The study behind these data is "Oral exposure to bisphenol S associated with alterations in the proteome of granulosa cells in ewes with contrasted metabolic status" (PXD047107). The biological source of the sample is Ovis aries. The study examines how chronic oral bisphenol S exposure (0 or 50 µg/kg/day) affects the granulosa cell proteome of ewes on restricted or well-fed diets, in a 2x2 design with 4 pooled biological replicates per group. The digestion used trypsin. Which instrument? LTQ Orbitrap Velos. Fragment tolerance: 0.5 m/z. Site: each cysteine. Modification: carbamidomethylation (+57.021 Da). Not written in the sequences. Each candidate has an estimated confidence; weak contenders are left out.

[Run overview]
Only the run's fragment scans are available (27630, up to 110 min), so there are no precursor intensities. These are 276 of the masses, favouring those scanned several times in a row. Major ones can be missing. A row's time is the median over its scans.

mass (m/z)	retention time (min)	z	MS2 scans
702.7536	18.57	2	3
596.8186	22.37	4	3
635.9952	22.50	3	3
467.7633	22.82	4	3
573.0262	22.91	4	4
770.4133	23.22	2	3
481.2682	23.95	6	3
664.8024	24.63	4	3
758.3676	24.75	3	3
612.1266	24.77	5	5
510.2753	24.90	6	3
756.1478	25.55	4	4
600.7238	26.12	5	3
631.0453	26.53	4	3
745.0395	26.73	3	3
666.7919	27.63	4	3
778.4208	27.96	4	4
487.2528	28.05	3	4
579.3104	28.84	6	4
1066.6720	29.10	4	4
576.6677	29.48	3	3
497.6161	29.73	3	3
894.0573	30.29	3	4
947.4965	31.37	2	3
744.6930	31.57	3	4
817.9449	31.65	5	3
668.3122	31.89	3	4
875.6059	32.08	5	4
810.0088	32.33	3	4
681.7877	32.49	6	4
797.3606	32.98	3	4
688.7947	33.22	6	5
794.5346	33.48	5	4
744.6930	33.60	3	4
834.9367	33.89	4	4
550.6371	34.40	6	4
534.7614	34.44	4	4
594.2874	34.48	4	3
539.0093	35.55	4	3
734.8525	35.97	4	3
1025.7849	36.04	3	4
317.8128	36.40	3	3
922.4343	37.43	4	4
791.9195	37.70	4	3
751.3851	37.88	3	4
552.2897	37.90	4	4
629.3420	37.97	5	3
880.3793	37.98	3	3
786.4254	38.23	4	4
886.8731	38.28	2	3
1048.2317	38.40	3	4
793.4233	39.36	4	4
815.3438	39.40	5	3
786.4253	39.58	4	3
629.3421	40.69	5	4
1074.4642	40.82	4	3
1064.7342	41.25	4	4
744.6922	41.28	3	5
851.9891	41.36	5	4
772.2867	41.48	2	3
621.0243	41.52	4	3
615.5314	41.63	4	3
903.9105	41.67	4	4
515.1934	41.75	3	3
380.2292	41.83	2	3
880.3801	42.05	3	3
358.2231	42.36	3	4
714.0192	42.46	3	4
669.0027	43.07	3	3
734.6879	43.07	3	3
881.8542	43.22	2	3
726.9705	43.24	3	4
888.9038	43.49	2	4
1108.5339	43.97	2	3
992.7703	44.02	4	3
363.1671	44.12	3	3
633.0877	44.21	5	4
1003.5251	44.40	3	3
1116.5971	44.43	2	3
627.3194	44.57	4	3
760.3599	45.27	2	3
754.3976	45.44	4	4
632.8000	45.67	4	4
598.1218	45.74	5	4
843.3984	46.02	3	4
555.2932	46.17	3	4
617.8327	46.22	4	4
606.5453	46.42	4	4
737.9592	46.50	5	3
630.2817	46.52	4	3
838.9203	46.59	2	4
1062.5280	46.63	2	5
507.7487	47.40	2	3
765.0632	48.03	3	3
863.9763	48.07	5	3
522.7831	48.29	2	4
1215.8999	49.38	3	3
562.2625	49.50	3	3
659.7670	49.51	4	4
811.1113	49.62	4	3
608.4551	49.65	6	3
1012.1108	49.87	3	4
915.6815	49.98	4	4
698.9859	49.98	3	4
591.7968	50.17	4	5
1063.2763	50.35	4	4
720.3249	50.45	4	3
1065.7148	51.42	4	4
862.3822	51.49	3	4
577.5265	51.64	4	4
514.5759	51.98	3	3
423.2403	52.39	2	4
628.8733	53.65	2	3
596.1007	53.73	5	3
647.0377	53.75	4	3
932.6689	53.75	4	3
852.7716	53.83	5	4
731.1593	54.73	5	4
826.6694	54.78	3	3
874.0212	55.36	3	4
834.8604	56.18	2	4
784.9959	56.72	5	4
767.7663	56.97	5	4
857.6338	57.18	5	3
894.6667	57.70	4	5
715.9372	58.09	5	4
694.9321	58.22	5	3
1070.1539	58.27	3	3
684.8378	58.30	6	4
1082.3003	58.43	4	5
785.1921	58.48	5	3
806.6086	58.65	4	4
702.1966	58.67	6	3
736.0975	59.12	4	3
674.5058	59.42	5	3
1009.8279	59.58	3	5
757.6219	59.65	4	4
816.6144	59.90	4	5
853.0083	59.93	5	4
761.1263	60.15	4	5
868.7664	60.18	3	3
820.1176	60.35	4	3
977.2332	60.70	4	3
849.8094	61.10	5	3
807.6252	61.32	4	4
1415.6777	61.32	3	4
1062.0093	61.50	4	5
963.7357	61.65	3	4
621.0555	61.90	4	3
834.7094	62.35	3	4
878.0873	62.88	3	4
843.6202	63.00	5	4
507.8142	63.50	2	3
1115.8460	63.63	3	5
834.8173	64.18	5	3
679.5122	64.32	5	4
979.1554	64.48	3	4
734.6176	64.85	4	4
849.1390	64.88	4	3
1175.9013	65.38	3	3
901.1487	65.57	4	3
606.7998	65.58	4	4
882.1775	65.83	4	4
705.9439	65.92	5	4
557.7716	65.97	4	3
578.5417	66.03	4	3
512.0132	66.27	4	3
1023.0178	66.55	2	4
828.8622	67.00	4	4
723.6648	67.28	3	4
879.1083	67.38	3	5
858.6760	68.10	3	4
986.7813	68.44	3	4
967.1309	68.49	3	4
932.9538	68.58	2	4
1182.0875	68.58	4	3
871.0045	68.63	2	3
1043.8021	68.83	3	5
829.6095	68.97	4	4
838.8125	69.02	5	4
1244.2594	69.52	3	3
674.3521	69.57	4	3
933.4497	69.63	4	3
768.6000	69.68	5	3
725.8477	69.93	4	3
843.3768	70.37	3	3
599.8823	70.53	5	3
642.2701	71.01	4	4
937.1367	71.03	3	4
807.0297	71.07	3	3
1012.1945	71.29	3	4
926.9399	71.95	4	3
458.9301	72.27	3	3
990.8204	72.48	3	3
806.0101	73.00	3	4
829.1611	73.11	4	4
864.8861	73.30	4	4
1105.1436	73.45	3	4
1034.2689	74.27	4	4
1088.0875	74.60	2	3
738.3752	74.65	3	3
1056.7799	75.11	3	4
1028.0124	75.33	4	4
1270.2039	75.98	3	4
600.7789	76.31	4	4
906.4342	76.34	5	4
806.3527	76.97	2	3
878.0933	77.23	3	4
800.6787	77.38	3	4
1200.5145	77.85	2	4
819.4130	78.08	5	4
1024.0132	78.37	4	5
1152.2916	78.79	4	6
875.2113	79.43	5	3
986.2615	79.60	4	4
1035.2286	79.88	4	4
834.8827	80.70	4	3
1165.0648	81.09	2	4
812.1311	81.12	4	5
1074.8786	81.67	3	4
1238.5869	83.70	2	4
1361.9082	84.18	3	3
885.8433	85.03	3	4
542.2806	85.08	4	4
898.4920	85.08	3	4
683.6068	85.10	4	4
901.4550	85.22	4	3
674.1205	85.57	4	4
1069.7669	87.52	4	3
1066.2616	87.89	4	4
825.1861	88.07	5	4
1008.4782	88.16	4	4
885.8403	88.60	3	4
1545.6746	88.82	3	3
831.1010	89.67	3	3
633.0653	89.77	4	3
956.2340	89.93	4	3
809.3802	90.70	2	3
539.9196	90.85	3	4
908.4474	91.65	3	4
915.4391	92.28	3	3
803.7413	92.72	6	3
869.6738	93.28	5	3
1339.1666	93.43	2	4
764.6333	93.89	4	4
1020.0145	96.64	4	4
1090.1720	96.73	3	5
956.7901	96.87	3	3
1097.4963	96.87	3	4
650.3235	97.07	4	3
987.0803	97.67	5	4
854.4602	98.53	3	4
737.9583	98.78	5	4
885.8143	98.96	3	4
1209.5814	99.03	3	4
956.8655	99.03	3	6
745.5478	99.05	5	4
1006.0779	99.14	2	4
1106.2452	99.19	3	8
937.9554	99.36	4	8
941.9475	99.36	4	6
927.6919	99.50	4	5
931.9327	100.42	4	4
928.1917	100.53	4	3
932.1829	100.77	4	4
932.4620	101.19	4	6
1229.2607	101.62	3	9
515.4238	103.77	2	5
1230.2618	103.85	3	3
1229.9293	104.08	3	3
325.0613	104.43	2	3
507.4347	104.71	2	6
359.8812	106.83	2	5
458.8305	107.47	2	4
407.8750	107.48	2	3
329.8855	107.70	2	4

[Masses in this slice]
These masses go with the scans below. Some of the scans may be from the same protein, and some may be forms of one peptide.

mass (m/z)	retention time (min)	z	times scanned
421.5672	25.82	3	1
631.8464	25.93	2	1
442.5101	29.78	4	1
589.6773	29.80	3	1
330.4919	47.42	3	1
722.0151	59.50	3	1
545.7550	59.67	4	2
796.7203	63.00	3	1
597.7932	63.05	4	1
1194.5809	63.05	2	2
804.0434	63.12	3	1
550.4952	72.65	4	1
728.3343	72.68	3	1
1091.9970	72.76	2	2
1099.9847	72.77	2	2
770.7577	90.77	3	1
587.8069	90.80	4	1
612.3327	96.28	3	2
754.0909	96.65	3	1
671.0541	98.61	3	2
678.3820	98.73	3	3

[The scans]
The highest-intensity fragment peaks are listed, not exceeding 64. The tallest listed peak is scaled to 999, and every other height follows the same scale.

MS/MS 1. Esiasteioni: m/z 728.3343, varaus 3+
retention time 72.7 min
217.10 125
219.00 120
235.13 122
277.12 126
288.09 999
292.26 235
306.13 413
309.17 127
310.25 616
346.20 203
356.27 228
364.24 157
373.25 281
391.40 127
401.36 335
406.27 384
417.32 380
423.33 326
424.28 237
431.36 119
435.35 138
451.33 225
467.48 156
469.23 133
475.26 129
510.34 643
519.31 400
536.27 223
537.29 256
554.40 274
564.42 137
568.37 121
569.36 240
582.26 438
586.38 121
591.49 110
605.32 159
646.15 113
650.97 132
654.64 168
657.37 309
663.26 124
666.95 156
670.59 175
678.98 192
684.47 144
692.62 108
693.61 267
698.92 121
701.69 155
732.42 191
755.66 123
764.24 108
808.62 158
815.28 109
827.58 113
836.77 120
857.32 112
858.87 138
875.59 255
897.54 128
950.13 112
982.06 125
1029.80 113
What each peak is: 310.25 y2 | 423.33 y3 | 510.34 y4 | 657.37 y5 | 875.59 y7 | 701.69 y12++ | 808.62 y14++ | 858.87 y15++ | 568.37 b5 | 435.35 b8++ | 586.38 b11++ | 292.26 y2-H2O | 406.27 y3-NH3
Ranked matches: {"VDDHTLTSSNTDFAFSLYK + a sodium ion in place of a proton (+21.982 Da) (site open)": "90%"}

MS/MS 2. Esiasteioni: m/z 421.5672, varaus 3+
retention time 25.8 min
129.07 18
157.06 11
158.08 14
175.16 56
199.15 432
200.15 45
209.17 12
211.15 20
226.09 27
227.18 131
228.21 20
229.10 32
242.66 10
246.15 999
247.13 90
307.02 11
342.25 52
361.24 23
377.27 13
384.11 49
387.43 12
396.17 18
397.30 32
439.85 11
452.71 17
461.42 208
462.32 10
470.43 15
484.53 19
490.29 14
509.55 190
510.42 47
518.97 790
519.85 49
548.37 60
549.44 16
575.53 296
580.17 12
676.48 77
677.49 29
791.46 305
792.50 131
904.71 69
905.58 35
What each peak is: 175.16 y1 | 246.15 y2 | 361.24 y3 | 397.30 y6++ | 461.42 y7++ | 518.97 y8++ | 575.53 y9++ | 384.11 y9+++ | 227.18 b2 | 342.25 b3 | 509.55 b8++ | 229.10 y2-NH3 | 199.15 a2
Ranked matches: {"LLDKFREDAR": "99%"}

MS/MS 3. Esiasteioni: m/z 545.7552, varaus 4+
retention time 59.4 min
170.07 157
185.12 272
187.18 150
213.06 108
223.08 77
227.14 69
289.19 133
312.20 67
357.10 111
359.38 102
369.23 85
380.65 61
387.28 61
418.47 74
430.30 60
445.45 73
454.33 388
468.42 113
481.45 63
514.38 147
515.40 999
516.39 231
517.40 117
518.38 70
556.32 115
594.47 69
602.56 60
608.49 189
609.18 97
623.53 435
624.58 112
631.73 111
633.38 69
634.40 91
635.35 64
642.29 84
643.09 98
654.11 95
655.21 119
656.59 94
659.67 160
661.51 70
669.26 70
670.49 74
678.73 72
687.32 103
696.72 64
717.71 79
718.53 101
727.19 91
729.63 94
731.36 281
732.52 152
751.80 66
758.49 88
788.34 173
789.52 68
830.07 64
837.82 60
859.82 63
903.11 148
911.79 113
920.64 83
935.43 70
What each peak is: 289.19 y3 | 515.40 y5 | 623.53 y11++ | 903.11 y16++ | 213.06 b2 | 788.34 b7 | 935.43 b8 | 185.12 a2 | 516.39 y5 isotope | 789.52 b7 isotope
Ranked matches: {"VLYSSEAFPTNFRDPEAAK plus a calcium ion in place of two protons (+37.947 Da), site not determined": "90%"}

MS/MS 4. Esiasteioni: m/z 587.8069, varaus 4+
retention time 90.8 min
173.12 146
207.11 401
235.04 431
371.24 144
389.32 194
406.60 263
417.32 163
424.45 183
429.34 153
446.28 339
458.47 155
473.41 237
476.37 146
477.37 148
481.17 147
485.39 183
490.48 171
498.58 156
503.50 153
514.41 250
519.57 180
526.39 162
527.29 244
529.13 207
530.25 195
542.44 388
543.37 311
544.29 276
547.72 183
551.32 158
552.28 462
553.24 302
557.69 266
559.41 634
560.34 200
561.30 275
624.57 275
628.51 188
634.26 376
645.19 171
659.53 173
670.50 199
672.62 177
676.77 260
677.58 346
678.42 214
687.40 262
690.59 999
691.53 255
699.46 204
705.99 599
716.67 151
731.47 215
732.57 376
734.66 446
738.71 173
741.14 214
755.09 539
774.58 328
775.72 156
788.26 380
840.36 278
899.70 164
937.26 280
What each peak is: 389.32 y3 | 446.28 y4 | 559.41 y5 | 687.40 y6 | 774.58 y7 | 634.26 y11++ | 690.59 y12++ | 755.09 y13++ | 937.26 y16++ | 734.66 y19+++ | 235.04 b2 | 476.37 b4 | 677.58 b6 | 840.36 b7 | 485.39 b8++ | 731.47 b12++ | 788.26 b13++ | 371.24 y3-H2O | 207.11 a2 | 560.34 y5 isotope | 775.72 y7 isotope
Ranked matches: {"FSIKSNYELIDILSQLGIEK + a calcium ion in place of two protons (+37.947 Da) (site open)": "90%"}

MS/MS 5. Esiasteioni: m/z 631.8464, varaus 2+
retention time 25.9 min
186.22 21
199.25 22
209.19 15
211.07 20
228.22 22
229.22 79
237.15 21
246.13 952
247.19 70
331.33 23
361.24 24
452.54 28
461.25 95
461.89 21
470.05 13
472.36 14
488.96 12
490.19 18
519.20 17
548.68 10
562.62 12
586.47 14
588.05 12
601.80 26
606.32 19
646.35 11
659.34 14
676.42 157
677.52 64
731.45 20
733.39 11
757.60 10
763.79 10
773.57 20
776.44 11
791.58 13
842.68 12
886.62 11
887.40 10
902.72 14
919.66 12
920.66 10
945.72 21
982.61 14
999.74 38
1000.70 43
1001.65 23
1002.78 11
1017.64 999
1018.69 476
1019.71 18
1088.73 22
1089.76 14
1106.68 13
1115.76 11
The same neutral mass as scan 2, at another charge and at about the same time. Recurring here: scan 2's y2, y3 and y7++.
What each peak is: 246.13 y2 | 361.24 y3 | 461.25 y7++ | 1017.64 b8 | 1088.73 b9 | 228.22 y2-H2O | 229.22 y2-NH3 | 999.74 b8-H2O | 1000.70 b8-NH3 | 199.25 a2 | 1001.65 b8-NH3 isotope | 1018.69 b8 isotope | 1089.76 b9 isotope
Ranked matches: {"LLDKFREDAR": "99%"}

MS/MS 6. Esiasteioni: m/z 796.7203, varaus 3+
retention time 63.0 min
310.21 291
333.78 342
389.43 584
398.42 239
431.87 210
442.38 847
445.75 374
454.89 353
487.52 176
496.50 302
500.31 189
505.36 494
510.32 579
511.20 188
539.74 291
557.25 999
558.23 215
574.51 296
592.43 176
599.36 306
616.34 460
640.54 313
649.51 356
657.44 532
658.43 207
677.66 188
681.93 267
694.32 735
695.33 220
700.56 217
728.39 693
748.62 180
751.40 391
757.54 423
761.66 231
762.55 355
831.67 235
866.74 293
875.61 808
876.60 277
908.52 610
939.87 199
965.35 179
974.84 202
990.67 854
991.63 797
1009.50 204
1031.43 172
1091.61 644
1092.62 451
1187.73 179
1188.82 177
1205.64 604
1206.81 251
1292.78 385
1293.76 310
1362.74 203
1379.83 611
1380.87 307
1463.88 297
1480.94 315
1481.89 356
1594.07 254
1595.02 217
Compared with scan 1, the neutral mass is about 205.16 Da heavier. The peaks in common include that scan's y2, y4, y5 and y7.
What each peak is: 310.21 y2 | 510.32 y4 | 657.44 y5 | 728.39 y6 | 875.61 y7 | 990.67 y8 | 1091.61 y9 | 1205.64 y10 | 1292.78 y11 | 1379.83 y12 | 1480.94 y13 | 1594.07 y14 | 442.38 b4 | 557.25 b5 | 694.32 b6 | 398.42 b7++ | 908.52 b8 | 454.89 b8++ | 1009.50 b9 | 592.43 b11++ | 649.51 b12++ | 757.54 b14++ | 866.74 b16++ | 939.87 b17++ | 1362.74 y12-NH3 | 539.74 b10-H2O++ | 505.36 b9++ or b14+++ | 511.20 y4 isotope | 558.23 b5 isotope | 658.43 y5 isotope | 695.33 b6 isotope | 876.60 y7 isotope | 1092.62 y9 isotope | 1206.81 y10 isotope | 1293.76 y11 isotope | 1380.87 y12 isotope | 1481.89 y13 isotope | 1595.02 y14 isotope
Ranked matches: {"ARVDDHTLTSSNTDFAFSLYK": "99%"}

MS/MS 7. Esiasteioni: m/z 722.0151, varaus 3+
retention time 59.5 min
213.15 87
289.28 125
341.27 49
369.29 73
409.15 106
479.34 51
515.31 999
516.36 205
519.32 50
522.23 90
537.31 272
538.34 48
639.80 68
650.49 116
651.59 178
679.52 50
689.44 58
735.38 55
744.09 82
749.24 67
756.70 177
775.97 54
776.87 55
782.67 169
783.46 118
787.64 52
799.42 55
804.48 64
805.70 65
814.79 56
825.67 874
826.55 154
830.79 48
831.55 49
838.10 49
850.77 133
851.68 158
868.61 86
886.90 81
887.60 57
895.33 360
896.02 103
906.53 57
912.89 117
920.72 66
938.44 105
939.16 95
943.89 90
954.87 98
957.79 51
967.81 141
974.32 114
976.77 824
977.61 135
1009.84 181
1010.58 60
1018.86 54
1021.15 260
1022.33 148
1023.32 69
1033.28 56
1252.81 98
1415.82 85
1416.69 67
Compared with scan 3, the neutral mass is about 15.97 Da lighter. Shared peaks include that scan's b2, y3 and y5. Moved by the same mass, divided by the ion's charge: scan 3's y16++ to 895.33.
What each peak is: 289.28 y3 | 515.31 y5 | 851.68 y15++ | 895.33 y16++ | 976.77 y17++ | 651.59 y17+++ | 1033.28 y18++ | 213.15 b2 | 756.70 b13++ | 825.67 b14++ | 974.32 b17++ | 1009.84 b18++ | 522.23 a5 | 938.44 b16++ or y8-NH3 | 516.36 y5 isotope
Ranked matches: {"VLYSSEAFPTNFRDPEAAK + a sodium ion in place of a proton (+21.982 Da) (site open)": "90%"}

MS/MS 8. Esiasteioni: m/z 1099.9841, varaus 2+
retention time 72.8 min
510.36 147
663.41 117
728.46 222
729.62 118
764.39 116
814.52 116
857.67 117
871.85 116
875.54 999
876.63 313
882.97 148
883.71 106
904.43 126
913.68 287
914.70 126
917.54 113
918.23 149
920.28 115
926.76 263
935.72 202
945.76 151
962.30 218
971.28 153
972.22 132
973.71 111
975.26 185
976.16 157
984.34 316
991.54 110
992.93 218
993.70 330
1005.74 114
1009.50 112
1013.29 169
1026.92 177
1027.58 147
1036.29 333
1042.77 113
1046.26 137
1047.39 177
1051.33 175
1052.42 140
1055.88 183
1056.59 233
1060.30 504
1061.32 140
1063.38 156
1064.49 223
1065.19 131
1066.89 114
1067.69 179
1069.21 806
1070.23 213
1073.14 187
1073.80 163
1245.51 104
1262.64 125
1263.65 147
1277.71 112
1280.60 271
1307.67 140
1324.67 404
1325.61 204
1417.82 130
Against scan 6, this peptide measures about 189.19 Da lighter. Shared peaks include scan 6's y4, y6 and y7.
What each peak is: 510.36 y4 | 728.46 y6 | 875.54 y7 | 1417.82 y12 | 935.72 y16++ | 1324.67 b12 | 663.41 b6-H2O | 764.39 b7-H2O | 729.62 y6 isotope | 876.63 y7 isotope | 1325.61 b12 isotope
Ranked matches: {"VDDHTLTSSNTDFAFSLYK and a potassium ion in place of a proton (+37.956 Da), position not fixed by the fragments": "90%"}

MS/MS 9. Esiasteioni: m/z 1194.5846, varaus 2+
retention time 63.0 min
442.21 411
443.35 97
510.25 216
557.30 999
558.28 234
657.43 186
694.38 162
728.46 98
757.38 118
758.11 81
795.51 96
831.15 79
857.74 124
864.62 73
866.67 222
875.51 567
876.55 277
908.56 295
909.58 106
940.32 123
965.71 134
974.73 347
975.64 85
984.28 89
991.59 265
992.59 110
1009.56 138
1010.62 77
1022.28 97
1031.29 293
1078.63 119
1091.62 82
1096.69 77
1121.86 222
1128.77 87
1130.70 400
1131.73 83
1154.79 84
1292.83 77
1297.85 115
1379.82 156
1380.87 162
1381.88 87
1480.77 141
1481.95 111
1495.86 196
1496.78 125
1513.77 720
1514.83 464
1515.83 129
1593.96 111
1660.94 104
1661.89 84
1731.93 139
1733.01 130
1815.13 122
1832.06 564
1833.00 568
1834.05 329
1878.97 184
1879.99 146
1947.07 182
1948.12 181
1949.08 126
The same neutral mass as scan 6, at another charge and at about the same time. Shared peaks include that scan's y5, y6, y7, y9, y11, y12, y13 and y14.
What each peak is: 510.25 y4 | 657.43 y5 | 728.46 y6 | 875.51 y7 | 1091.62 y9 | 1292.83 y11 | 1379.82 y12 | 1480.77 y13 | 1593.96 y14 | 1832.06 y16 | 1947.07 y17 | 442.21 b4 | 557.30 b5 | 694.38 b6 | 795.51 b7 | 908.56 b8 | 1009.56 b9 | 1096.69 b10 | 1513.77 b14 | 757.38 b14++ | 1660.94 b15 | 831.15 b15++ | 1731.93 b16 | 866.67 b16++ | 1878.97 b17 | 991.59 b9-H2O | 1078.63 b10-H2O | 443.35 b4 isotope | 558.28 b5 isotope | 876.55 y7 isotope | 909.58 b8 isotope | 1010.62 b9 isotope | 1481.95 y13 isotope | 1514.83 b14 isotope | 1661.89 b15 isotope | 1733.01 b16 isotope | 1833.00 y16 isotope | 1879.99 b17 isotope | 1948.12 y17 isotope
Ranked matches: {"ARVDDHTLTSSNTDFAFSLYK": "90%"}

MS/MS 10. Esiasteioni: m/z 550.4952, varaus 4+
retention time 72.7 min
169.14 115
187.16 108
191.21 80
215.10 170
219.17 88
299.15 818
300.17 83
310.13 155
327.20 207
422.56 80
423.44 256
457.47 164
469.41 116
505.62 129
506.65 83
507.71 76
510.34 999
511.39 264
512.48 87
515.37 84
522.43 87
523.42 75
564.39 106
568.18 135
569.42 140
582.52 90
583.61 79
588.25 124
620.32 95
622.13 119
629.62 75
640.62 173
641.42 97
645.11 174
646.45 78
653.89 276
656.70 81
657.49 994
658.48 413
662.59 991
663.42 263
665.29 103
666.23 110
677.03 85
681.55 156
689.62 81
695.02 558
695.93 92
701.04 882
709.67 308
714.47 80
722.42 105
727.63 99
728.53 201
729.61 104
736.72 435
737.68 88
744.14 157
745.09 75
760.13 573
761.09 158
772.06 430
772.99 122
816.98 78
Against scan 1, the neutral mass is about 15.97 Da heavier. Recurring here: scan 1's y2, y3, y4 and y5. Shifted by that mass, divided by the ion's charge: that scan's y12++ to 709.67.
What each peak is: 310.13 y2 | 423.44 y3 | 510.34 y4 | 657.49 y5 | 728.53 y6 | 666.23 y11++ | 709.67 y12++ | 760.13 y13++ | 701.04 y18+++ | 215.10 b2 | 681.55 b6 | 736.72 b13++ | 772.06 b14++ | 187.16 a2 | 662.59 y17+++ or b12++ | 511.39 y4 isotope | 658.48 y5 isotope | 729.61 y6 isotope
Ranked matches: {"VDDHTLTSSNTDFAFSLYK with a calcium ion in place of two protons (+37.947 Da) (unlocalised)": "90%"}

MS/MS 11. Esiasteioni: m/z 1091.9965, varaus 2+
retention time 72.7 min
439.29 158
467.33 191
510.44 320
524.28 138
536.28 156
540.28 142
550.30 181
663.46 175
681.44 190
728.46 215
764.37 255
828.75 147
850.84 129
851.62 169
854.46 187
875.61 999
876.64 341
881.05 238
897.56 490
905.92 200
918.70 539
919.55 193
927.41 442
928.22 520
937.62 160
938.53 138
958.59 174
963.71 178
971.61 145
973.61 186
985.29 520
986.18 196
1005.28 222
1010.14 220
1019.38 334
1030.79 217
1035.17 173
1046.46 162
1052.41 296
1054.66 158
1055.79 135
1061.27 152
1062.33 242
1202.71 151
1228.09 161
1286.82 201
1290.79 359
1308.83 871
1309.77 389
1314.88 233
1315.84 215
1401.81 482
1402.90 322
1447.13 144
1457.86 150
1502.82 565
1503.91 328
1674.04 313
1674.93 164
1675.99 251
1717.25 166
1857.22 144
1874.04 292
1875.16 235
Relative to scan 8, this peptide measures about 15.98 Da lighter. Recurring here: scan 8's y4 and y7. Shifted by that mass: that scan's b12 to 1308.83, y12 to 1401.81.
What each peak is: 510.44 y4 | 875.61 y7 | 1314.88 y11 | 1401.81 y12 | 1502.82 y13 | 985.29 y17++ | 467.33 b4 | 681.44 b6 | 1308.83 b12 | 1674.04 b15 | 881.05 b16++ | 1874.04 b17 | 937.62 b17++ | 1019.38 b18++ | 550.30 b5-H2O | 663.46 b6-H2O | 851.62 b8-H2O | 1290.79 b12-H2O | 439.29 a4 | 728.46 y6 or b13++ | 876.64 y7 isotope | 1309.77 b12 isotope | 1315.84 y11 isotope | 1402.90 y12 isotope | 1503.91 y13 isotope | 1674.93 b15 isotope | 1875.16 b17 isotope
Ranked matches: {"VDDHTLTSSNTDFAFSLYK with a sodium ion in place of a proton (+21.982 Da) (unlocalised)": "90%"}

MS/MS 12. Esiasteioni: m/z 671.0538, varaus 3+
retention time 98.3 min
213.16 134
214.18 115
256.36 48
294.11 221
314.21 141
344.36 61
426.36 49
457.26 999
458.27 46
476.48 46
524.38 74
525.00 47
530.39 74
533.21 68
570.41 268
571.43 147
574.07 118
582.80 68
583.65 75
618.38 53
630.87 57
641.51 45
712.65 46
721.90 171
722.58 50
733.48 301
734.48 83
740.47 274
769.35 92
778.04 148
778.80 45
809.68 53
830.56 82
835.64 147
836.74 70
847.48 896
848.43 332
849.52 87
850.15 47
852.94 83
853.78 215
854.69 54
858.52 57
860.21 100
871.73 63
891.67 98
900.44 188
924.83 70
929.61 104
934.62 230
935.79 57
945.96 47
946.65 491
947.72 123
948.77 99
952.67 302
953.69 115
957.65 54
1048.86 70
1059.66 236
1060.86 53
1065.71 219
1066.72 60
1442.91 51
What each peak is: 294.11 y2 | 457.26 y3 | 570.41 y4 | 733.48 y5 | 847.48 y6 | 946.65 y7 | 1059.66 y8 | 530.39 y8++ | 900.44 y15++ | 213.16 b2 | 314.21 b3 | 641.51 b6 | 740.47 b7 | 952.67 b9 | 1065.71 b10 | 721.90 b13++ | 778.04 b14++ | 929.61 y7-NH3 | 934.62 b9-H2O | 524.38 b10-H2O++ | 574.07 b11-H2O++ | 630.87 b12-H2O++ | 458.27 y3 isotope | 734.48 y5 isotope | 848.43 y6 isotope | 935.79 b9-H2O isotope | 947.72 y7 isotope | 953.69 b9 isotope | 1066.72 b10 isotope
Ranked matches: {"VLTPETVLVLVNYIYFK": "99%"}

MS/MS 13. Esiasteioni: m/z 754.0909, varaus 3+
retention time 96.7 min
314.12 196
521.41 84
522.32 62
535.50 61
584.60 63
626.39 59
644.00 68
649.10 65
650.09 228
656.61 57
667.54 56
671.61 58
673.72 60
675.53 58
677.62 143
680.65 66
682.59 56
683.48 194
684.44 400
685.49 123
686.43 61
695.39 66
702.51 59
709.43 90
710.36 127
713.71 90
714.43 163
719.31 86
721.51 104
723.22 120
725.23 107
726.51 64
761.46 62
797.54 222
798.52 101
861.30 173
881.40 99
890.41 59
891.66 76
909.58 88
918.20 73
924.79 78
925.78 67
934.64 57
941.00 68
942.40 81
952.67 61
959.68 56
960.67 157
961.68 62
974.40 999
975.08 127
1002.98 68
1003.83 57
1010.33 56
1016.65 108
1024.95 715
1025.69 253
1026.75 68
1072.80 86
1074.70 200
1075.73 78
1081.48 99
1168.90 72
What each peak is: 521.41 y4 | 684.44 y5 | 797.54 y6 | 960.67 y7 | 1074.70 y8 | 974.40 y16++ | 650.09 y16+++ | 1024.95 y17++ | 683.48 y17+++ | 1081.48 y18++ | 721.51 y18+++ | 314.12 b3 | 685.49 y5 isotope | 798.52 y6 isotope | 961.68 y7 isotope | 1075.73 y8 isotope
Ranked matches: {"VLTPETVLVLVNYIYFKAR with a sodium ion in place of a proton (+21.982 Da); the site is not settled": "90%"}

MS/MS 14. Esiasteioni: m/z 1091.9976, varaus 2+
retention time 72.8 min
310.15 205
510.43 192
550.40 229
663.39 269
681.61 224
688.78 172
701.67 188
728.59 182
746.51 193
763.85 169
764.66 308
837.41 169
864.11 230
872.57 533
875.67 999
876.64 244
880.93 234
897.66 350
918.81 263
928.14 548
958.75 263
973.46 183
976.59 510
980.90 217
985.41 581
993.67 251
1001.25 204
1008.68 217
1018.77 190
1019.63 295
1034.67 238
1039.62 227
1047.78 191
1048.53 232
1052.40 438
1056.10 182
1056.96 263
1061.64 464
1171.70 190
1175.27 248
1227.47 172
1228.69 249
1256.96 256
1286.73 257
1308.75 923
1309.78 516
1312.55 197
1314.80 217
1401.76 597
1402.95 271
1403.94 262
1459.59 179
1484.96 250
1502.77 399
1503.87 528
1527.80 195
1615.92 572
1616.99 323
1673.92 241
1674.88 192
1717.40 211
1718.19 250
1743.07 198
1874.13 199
The same neutral mass as scan 1, at another charge and at about the same time. Shared peaks include that scan's y4, y7 and y12++.
What each peak is: 510.43 y4 | 728.59 y6 | 875.67 y7 | 1314.80 y11 | 1401.76 y12 | 701.67 y12++ | 1502.77 y13 | 1615.92 y14 | 985.41 y17++ | 1171.70 b11 | 1308.75 b12 | 1673.92 b15 | 550.40 b5-H2O | 663.39 b6-H2O | 876.64 y7 isotope | 1309.78 b12 isotope | 1402.95 y12 isotope | 1616.99 y14 isotope | 1674.88 b15 isotope
Ranked matches: {"VDDHTLTSSNTDFAFSLYK and a sodium ion in place of a proton (+21.982 Da), position not fixed by the fragments": "90%"}

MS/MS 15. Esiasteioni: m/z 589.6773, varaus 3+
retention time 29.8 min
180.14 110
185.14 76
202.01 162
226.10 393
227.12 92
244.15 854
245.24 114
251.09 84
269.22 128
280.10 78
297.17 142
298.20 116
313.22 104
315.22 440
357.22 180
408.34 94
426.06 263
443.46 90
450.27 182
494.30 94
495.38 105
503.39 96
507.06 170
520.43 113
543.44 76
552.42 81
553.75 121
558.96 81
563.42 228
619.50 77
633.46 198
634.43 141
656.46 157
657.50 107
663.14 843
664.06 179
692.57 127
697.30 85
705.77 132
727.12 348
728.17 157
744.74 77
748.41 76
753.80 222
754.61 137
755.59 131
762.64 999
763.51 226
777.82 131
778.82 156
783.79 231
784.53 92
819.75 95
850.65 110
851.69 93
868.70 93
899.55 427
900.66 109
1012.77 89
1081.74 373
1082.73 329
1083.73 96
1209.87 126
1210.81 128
What each peak is: 244.15 y2 | 357.22 y3 | 520.43 y4 | 633.46 y5 | 899.55 y7 | 450.27 y7++ | 1012.77 y8 | 507.06 y8++ | 663.14 y11++ | 727.12 y12++ | 783.79 y13++ | 202.01 b2 | 315.22 b3 | 443.46 b4 | 868.70 b8 | 226.10 y2-H2O | 185.14 b2-NH3 | 297.17 b3-H2O | 494.30 b9-H2O++ | 558.96 b10-H2O++ | 503.39 b9++ or y4-NH3 | 762.64 b13++ or y6 | 900.66 y7 isotope
Ranked matches: {"NSLKPSKIHELYLPK": "99%"}

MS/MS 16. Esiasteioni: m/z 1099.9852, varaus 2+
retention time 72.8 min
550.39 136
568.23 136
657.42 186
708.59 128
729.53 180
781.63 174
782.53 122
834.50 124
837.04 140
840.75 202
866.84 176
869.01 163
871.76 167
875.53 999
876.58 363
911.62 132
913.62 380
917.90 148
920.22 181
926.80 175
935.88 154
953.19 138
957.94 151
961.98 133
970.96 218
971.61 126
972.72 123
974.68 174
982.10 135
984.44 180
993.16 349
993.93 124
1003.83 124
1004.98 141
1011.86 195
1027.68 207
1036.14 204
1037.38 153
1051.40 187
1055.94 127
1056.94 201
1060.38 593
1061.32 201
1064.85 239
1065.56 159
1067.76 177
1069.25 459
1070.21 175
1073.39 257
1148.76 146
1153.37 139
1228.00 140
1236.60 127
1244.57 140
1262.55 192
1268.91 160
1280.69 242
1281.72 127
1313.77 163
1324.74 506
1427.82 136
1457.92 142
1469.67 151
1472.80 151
Against scan 1, this peptide measures about 15.97 Da heavier. The peaks in common include that scan's b5, y5 and y7.
What each peak is: 657.42 y5 | 875.53 y7 | 993.16 y17++ | 568.23 b5 | 1324.74 b12 | 550.39 b5-H2O | 876.58 y7 isotope
Ranked matches: {"VDDHTLTSSNTDFAFSLYK with a potassium ion in place of a proton (+37.956 Da); the site is not settled": "90%"}

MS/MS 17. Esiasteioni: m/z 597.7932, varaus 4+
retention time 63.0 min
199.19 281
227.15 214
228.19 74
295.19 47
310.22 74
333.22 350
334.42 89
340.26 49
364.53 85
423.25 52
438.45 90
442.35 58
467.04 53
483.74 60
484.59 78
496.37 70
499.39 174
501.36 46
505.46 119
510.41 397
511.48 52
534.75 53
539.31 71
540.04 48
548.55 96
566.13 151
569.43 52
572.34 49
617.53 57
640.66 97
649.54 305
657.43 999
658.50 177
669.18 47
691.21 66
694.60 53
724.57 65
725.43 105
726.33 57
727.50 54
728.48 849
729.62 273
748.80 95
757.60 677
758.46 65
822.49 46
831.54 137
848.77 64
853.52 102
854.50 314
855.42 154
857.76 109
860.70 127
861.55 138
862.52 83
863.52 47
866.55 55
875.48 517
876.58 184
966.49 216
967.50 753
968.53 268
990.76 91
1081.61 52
The same neutral mass as scan 6, at another charge and at about the same time. Recurring here: scan 6's b12++, b14++, b16++, y4, y5, y6, y7 and y8.
What each peak is: 423.25 y3 | 510.41 y4 | 657.43 y5 | 728.48 y6 | 875.48 y7 | 438.45 y7++ | 990.76 y8 | 442.35 b4 | 649.54 b12++ | 757.60 b14++ | 866.55 b16++ | 539.31 b5-H2O | 505.46 b9++ or b14+++ | 511.48 y4 isotope | 658.50 y5 isotope | 729.62 y6 isotope | 876.58 y7 isotope
Ranked matches: {"ARVDDHTLTSSNTDFAFSLYK": "99%"}

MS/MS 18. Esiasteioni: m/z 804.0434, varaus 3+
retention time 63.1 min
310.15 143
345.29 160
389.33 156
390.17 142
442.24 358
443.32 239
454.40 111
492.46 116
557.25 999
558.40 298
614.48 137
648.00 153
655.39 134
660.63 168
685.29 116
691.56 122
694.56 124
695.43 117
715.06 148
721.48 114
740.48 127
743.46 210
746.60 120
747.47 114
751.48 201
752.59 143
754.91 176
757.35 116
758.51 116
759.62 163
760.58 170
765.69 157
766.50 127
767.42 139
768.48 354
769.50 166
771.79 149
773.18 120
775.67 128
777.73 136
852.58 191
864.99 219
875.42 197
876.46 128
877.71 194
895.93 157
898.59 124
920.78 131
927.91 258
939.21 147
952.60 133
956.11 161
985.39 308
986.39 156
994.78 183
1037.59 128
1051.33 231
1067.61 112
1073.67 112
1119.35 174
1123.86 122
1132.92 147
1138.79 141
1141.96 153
Relative to scan 9, the neutral mass is about 21.95 Da heavier. The peaks in common include that scan's b4, b5 and y7. Moved by the same mass, divided by the ion's charge: scan 9's b14++ to 768.48, b16++ to 877.71.
What each peak is: 310.15 y2 | 875.42 y7 | 614.48 y10++ | 442.24 b4 | 557.25 b5 | 768.48 b14++ | 877.71 b16++ | 985.39 y17++ or b18-H2O++ | 558.40 b5 isotope | 876.46 y7 isotope
Ranked matches: {"ARVDDHTLTSSNTDFAFSLYK with a sodium ion in place of a proton (+21.982 Da); the site is not settled": "90%"}

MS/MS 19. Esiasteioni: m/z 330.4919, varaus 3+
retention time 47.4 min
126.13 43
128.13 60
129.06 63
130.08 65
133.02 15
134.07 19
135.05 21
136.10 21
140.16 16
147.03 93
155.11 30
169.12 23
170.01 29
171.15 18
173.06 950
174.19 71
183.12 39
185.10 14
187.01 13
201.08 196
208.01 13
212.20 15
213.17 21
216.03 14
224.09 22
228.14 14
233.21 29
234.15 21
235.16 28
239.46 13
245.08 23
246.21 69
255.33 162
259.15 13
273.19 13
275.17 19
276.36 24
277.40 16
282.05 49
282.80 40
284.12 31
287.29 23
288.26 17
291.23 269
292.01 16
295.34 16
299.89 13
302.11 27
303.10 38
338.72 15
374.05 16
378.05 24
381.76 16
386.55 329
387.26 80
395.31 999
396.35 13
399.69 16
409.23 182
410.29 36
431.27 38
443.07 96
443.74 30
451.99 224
What each peak is: 147.03 y1 | 246.21 y2 | 409.23 y3 | 395.31 y6++ | 451.99 y7++ | 201.08 b2 | 291.23 b5++ | 173.06 a2 | 136.10 immonium Y | 410.29 y3 isotope
Ranked matches: {"SLINDYVK plus a calcium ion in place of two protons (+37.947 Da), site not determined": "90%"}

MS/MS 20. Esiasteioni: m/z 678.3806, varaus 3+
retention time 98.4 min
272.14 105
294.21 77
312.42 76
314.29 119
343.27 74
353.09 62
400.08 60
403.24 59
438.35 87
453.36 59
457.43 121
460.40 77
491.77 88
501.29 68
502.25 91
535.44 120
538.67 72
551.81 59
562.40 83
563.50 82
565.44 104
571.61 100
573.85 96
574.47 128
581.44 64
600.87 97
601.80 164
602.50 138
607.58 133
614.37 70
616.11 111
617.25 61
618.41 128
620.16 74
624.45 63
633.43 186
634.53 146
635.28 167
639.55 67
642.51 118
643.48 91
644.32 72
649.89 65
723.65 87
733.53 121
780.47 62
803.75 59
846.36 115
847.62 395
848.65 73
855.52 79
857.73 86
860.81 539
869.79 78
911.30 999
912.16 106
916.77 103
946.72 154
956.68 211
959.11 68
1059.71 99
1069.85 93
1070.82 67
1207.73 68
Relative to scan 12, this peptide measures about 21.98 Da heavier. Recurring here: that scan's b3, y2, y3, y5, y6, y7 and y8. Moved by the same mass, divided by the ion's charge: scan 12's y15++ to 911.30.
What each peak is: 294.21 y2 | 457.43 y3 | 733.53 y5 | 847.62 y6 | 946.72 y7 | 1059.71 y8 | 860.81 y14++ | 911.30 y15++ | 314.29 b3 | 562.40 b5 | 438.35 b8++ | 956.68 b9-H2O | 535.44 b10-H2O++ | 723.65 b13-H2O++ | 848.65 y6 isotope
Ranked matches: {"VLTPETVLVLVNYIYFK + a sodium ion in place of a proton (+21.982 Da) (site open)": "90%"}

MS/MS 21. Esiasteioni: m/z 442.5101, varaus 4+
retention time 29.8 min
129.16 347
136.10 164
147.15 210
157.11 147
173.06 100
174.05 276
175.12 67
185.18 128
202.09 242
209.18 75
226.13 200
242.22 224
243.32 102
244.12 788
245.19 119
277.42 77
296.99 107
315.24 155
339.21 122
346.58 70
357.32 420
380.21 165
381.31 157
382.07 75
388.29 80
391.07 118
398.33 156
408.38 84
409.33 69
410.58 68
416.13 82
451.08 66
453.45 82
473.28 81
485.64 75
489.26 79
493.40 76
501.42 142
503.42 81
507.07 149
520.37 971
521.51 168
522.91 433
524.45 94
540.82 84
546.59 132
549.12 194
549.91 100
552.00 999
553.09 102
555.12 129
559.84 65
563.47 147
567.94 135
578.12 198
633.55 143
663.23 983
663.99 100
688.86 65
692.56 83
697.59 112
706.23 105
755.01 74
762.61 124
The same neutral mass as scan 15, at another charge and at about the same time. The peaks in common include scan 15's b2, b3, y2, y3, y4, y5, y8++ and y11++.
What each peak is: 147.15 y1 | 244.12 y2 | 357.32 y3 | 520.37 y4 | 633.55 y5 | 507.07 y8++ | 663.23 y11++ | 522.91 y13+++ | 552.00 y14+++ | 202.09 b2 | 315.24 b3 | 567.94 b10++ | 706.23 b12++ | 129.16 y1-H2O | 503.42 b9++ or y4-NH3 | 762.61 b13++ or y6 | 136.10 immonium Y | 521.51 y4 isotope
Ranked matches: {"NSLKPSKIHELYLPK": "99%"}

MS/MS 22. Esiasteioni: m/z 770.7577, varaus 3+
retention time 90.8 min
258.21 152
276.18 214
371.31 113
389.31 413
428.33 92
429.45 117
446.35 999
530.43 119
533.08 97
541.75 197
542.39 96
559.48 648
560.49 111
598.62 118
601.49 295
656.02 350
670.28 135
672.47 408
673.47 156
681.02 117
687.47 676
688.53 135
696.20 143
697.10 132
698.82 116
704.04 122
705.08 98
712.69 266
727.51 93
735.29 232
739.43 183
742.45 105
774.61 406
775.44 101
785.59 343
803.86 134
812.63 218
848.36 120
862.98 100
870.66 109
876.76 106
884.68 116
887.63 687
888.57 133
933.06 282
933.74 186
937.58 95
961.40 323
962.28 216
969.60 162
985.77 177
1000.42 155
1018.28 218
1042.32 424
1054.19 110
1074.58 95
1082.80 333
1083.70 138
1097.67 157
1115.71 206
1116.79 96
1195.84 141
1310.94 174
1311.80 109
Relative to scan 4, the neutral mass is about 37.95 Da lighter. Shared peaks include scan 4's y3, y4, y5, y6 and y7. Moved by the same mass, divided by the ion's charge: that scan's b12++ to 712.69.
What each peak is: 276.18 y2 | 389.31 y3 | 446.35 y4 | 559.48 y5 | 687.47 y6 | 774.61 y7 | 887.63 y8 | 1115.71 y10 | 969.60 b8 | 1195.84 b10 | 598.62 b10++ | 656.02 b11++ | 712.69 b12++ | 812.63 b14++ | 876.76 b15++ | 933.06 b16++ | 961.40 b17++ | 1018.28 b18++ | 258.21 y2-H2O | 371.31 y3-H2O | 428.33 y4-H2O | 1097.67 y10-H2O | 560.49 y5 isotope | 688.53 y6 isotope | 775.44 y7 isotope | 888.57 y8 isotope | 1116.79 y10 isotope
Ranked matches: {"FSIKSNYELIDILSQLGIEK": "99%"}

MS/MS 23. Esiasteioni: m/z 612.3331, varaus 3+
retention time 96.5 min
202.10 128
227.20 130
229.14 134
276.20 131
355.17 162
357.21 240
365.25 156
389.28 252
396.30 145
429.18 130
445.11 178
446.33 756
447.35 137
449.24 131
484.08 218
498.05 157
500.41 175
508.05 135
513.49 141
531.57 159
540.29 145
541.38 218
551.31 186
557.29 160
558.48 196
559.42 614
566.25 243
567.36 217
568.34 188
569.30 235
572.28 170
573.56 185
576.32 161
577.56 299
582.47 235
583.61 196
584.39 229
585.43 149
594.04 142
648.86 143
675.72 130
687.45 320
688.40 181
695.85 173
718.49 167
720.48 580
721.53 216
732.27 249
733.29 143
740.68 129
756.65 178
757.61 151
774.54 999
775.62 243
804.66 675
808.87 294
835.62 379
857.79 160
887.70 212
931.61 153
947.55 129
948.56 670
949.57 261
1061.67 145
Relative to scan 22, the neutral mass is about 475.27 Da lighter. Shared peaks include scan 22's y2, y3, y4, y5, y6, y7 and y8. Moved by the same mass: scan 22's b10 to 720.48 (b6 here).
What each peak is: 276.20 y2 | 389.28 y3 | 446.33 y4 | 559.42 y5 | 687.45 y6 | 774.54 y7 | 887.70 y8 | 558.48 y10++ | 202.10 b2 | 365.25 b3 | 720.48 b6 | 948.56 b8 | 1061.67 b9 | 531.57 b9++ | 541.38 y5-H2O | 447.35 y4 isotope | 688.40 y6 isotope | 721.53 b6 isotope | 775.62 y7 isotope | 949.57 b8 isotope
Ranked matches: {"SNYELIDILSQLGIEK": "99%"}

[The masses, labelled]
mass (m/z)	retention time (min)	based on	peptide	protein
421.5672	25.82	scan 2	LLDKFREDAR	Serpin domain-containing protein (A0A835ZPL0)
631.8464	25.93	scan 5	LLDKFREDAR	Serpin domain-containing protein (A0A835ZPL0)
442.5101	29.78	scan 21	NSLKPSKIHELYLPK	Serpin domain-containing protein (A0A835ZPL0)
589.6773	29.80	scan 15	NSLKPSKIHELYLPK	Serpin domain-containing protein (A0A835ZPL0)
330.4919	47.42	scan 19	SLINDYVK and a calcium ion in place of two protons (+37.947 Da), position not fixed by the fragments	Serpin domain-containing protein (A0A835ZPL0)
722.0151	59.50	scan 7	VLYSSEAFPTNFRDPEAAK and a sodium ion in place of a proton (+21.982 Da), position not fixed by the fragments	Serpin domain-containing protein (A0A835ZPL0)
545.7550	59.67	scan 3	VLYSSEAFPTNFRDPEAAK with a calcium ion in place of two protons (+37.947 Da); the site is not settled	Serpin domain-containing protein (A0A835ZPL0)
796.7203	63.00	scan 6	ARVDDHTLTSSNTDFAFSLYK	Serpin domain-containing protein (A0A835ZPL0)
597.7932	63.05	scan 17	ARVDDHTLTSSNTDFAFSLYK	Serpin domain-containing protein (A0A835ZPL0)
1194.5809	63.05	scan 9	ARVDDHTLTSSNTDFAFSLYK	Serpin domain-containing protein (A0A835ZPL0)
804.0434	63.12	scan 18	ARVDDHTLTSSNTDFAFSLYK with a sodium ion in place of a proton (+21.982 Da); the site is not settled	Serpin domain-containing protein (A0A835ZPL0)
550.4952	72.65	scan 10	VDDHTLTSSNTDFAFSLYK and a calcium ion in place of two protons (+37.947 Da), position not fixed by the fragments	Serpin domain-containing protein (A0A835ZPL0)
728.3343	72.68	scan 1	VDDHTLTSSNTDFAFSLYK, carrying a sodium ion in place of a proton (+21.982 Da) at an undetermined site	Serpin domain-containing protein (A0A835ZPL0)
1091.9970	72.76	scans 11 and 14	VDDHTLTSSNTDFAFSLYK plus a sodium ion in place of a proton (+21.982 Da), site not determined	Serpin domain-containing protein (A0A835ZPL0)
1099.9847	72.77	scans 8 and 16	VDDHTLTSSNTDFAFSLYK plus a potassium ion in place of a proton (+37.956 Da), site not determined	Serpin domain-containing protein (A0A835ZPL0)
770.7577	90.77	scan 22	FSIKSNYELIDILSQLGIEK	Serpin domain-containing protein (A0A835ZPL0)
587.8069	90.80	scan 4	FSIKSNYELIDILSQLGIEK with a calcium ion in place of two protons (+37.947 Da); the site is not settled	Serpin domain-containing protein (A0A835ZPL0)
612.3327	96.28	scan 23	SNYELIDILSQLGIEK	Serpin domain-containing protein (A0A835ZPL0)
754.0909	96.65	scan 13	VLTPETVLVLVNYIYFKAR plus a sodium ion in place of a proton (+21.982 Da), site not determined	Serpin domain-containing protein (A0A835ZPL0)
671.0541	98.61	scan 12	VLTPETVLVLVNYIYFK	Serpin domain-containing protein (A0A835ZPL0)
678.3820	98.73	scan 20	VLTPETVLVLVNYIYFK with a sodium ion in place of a proton (+21.982 Da) (unlocalised)	Serpin domain-containing protein (A0A835ZPL0)

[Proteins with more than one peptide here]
- Scans 1, 2, 3, 4, 5, 6, 7, 8, 9, 10, 11, 12, 13, 14, 15, 16, 17, 18, 19, 20, 21, 22 and 23: 10 peptides of Serpin domain-containing protein (JEQ12_008022, A0A835ZPL0). These scans cover residues 33-53, 140-176, 189-207 and 291-325 of its 409 residues.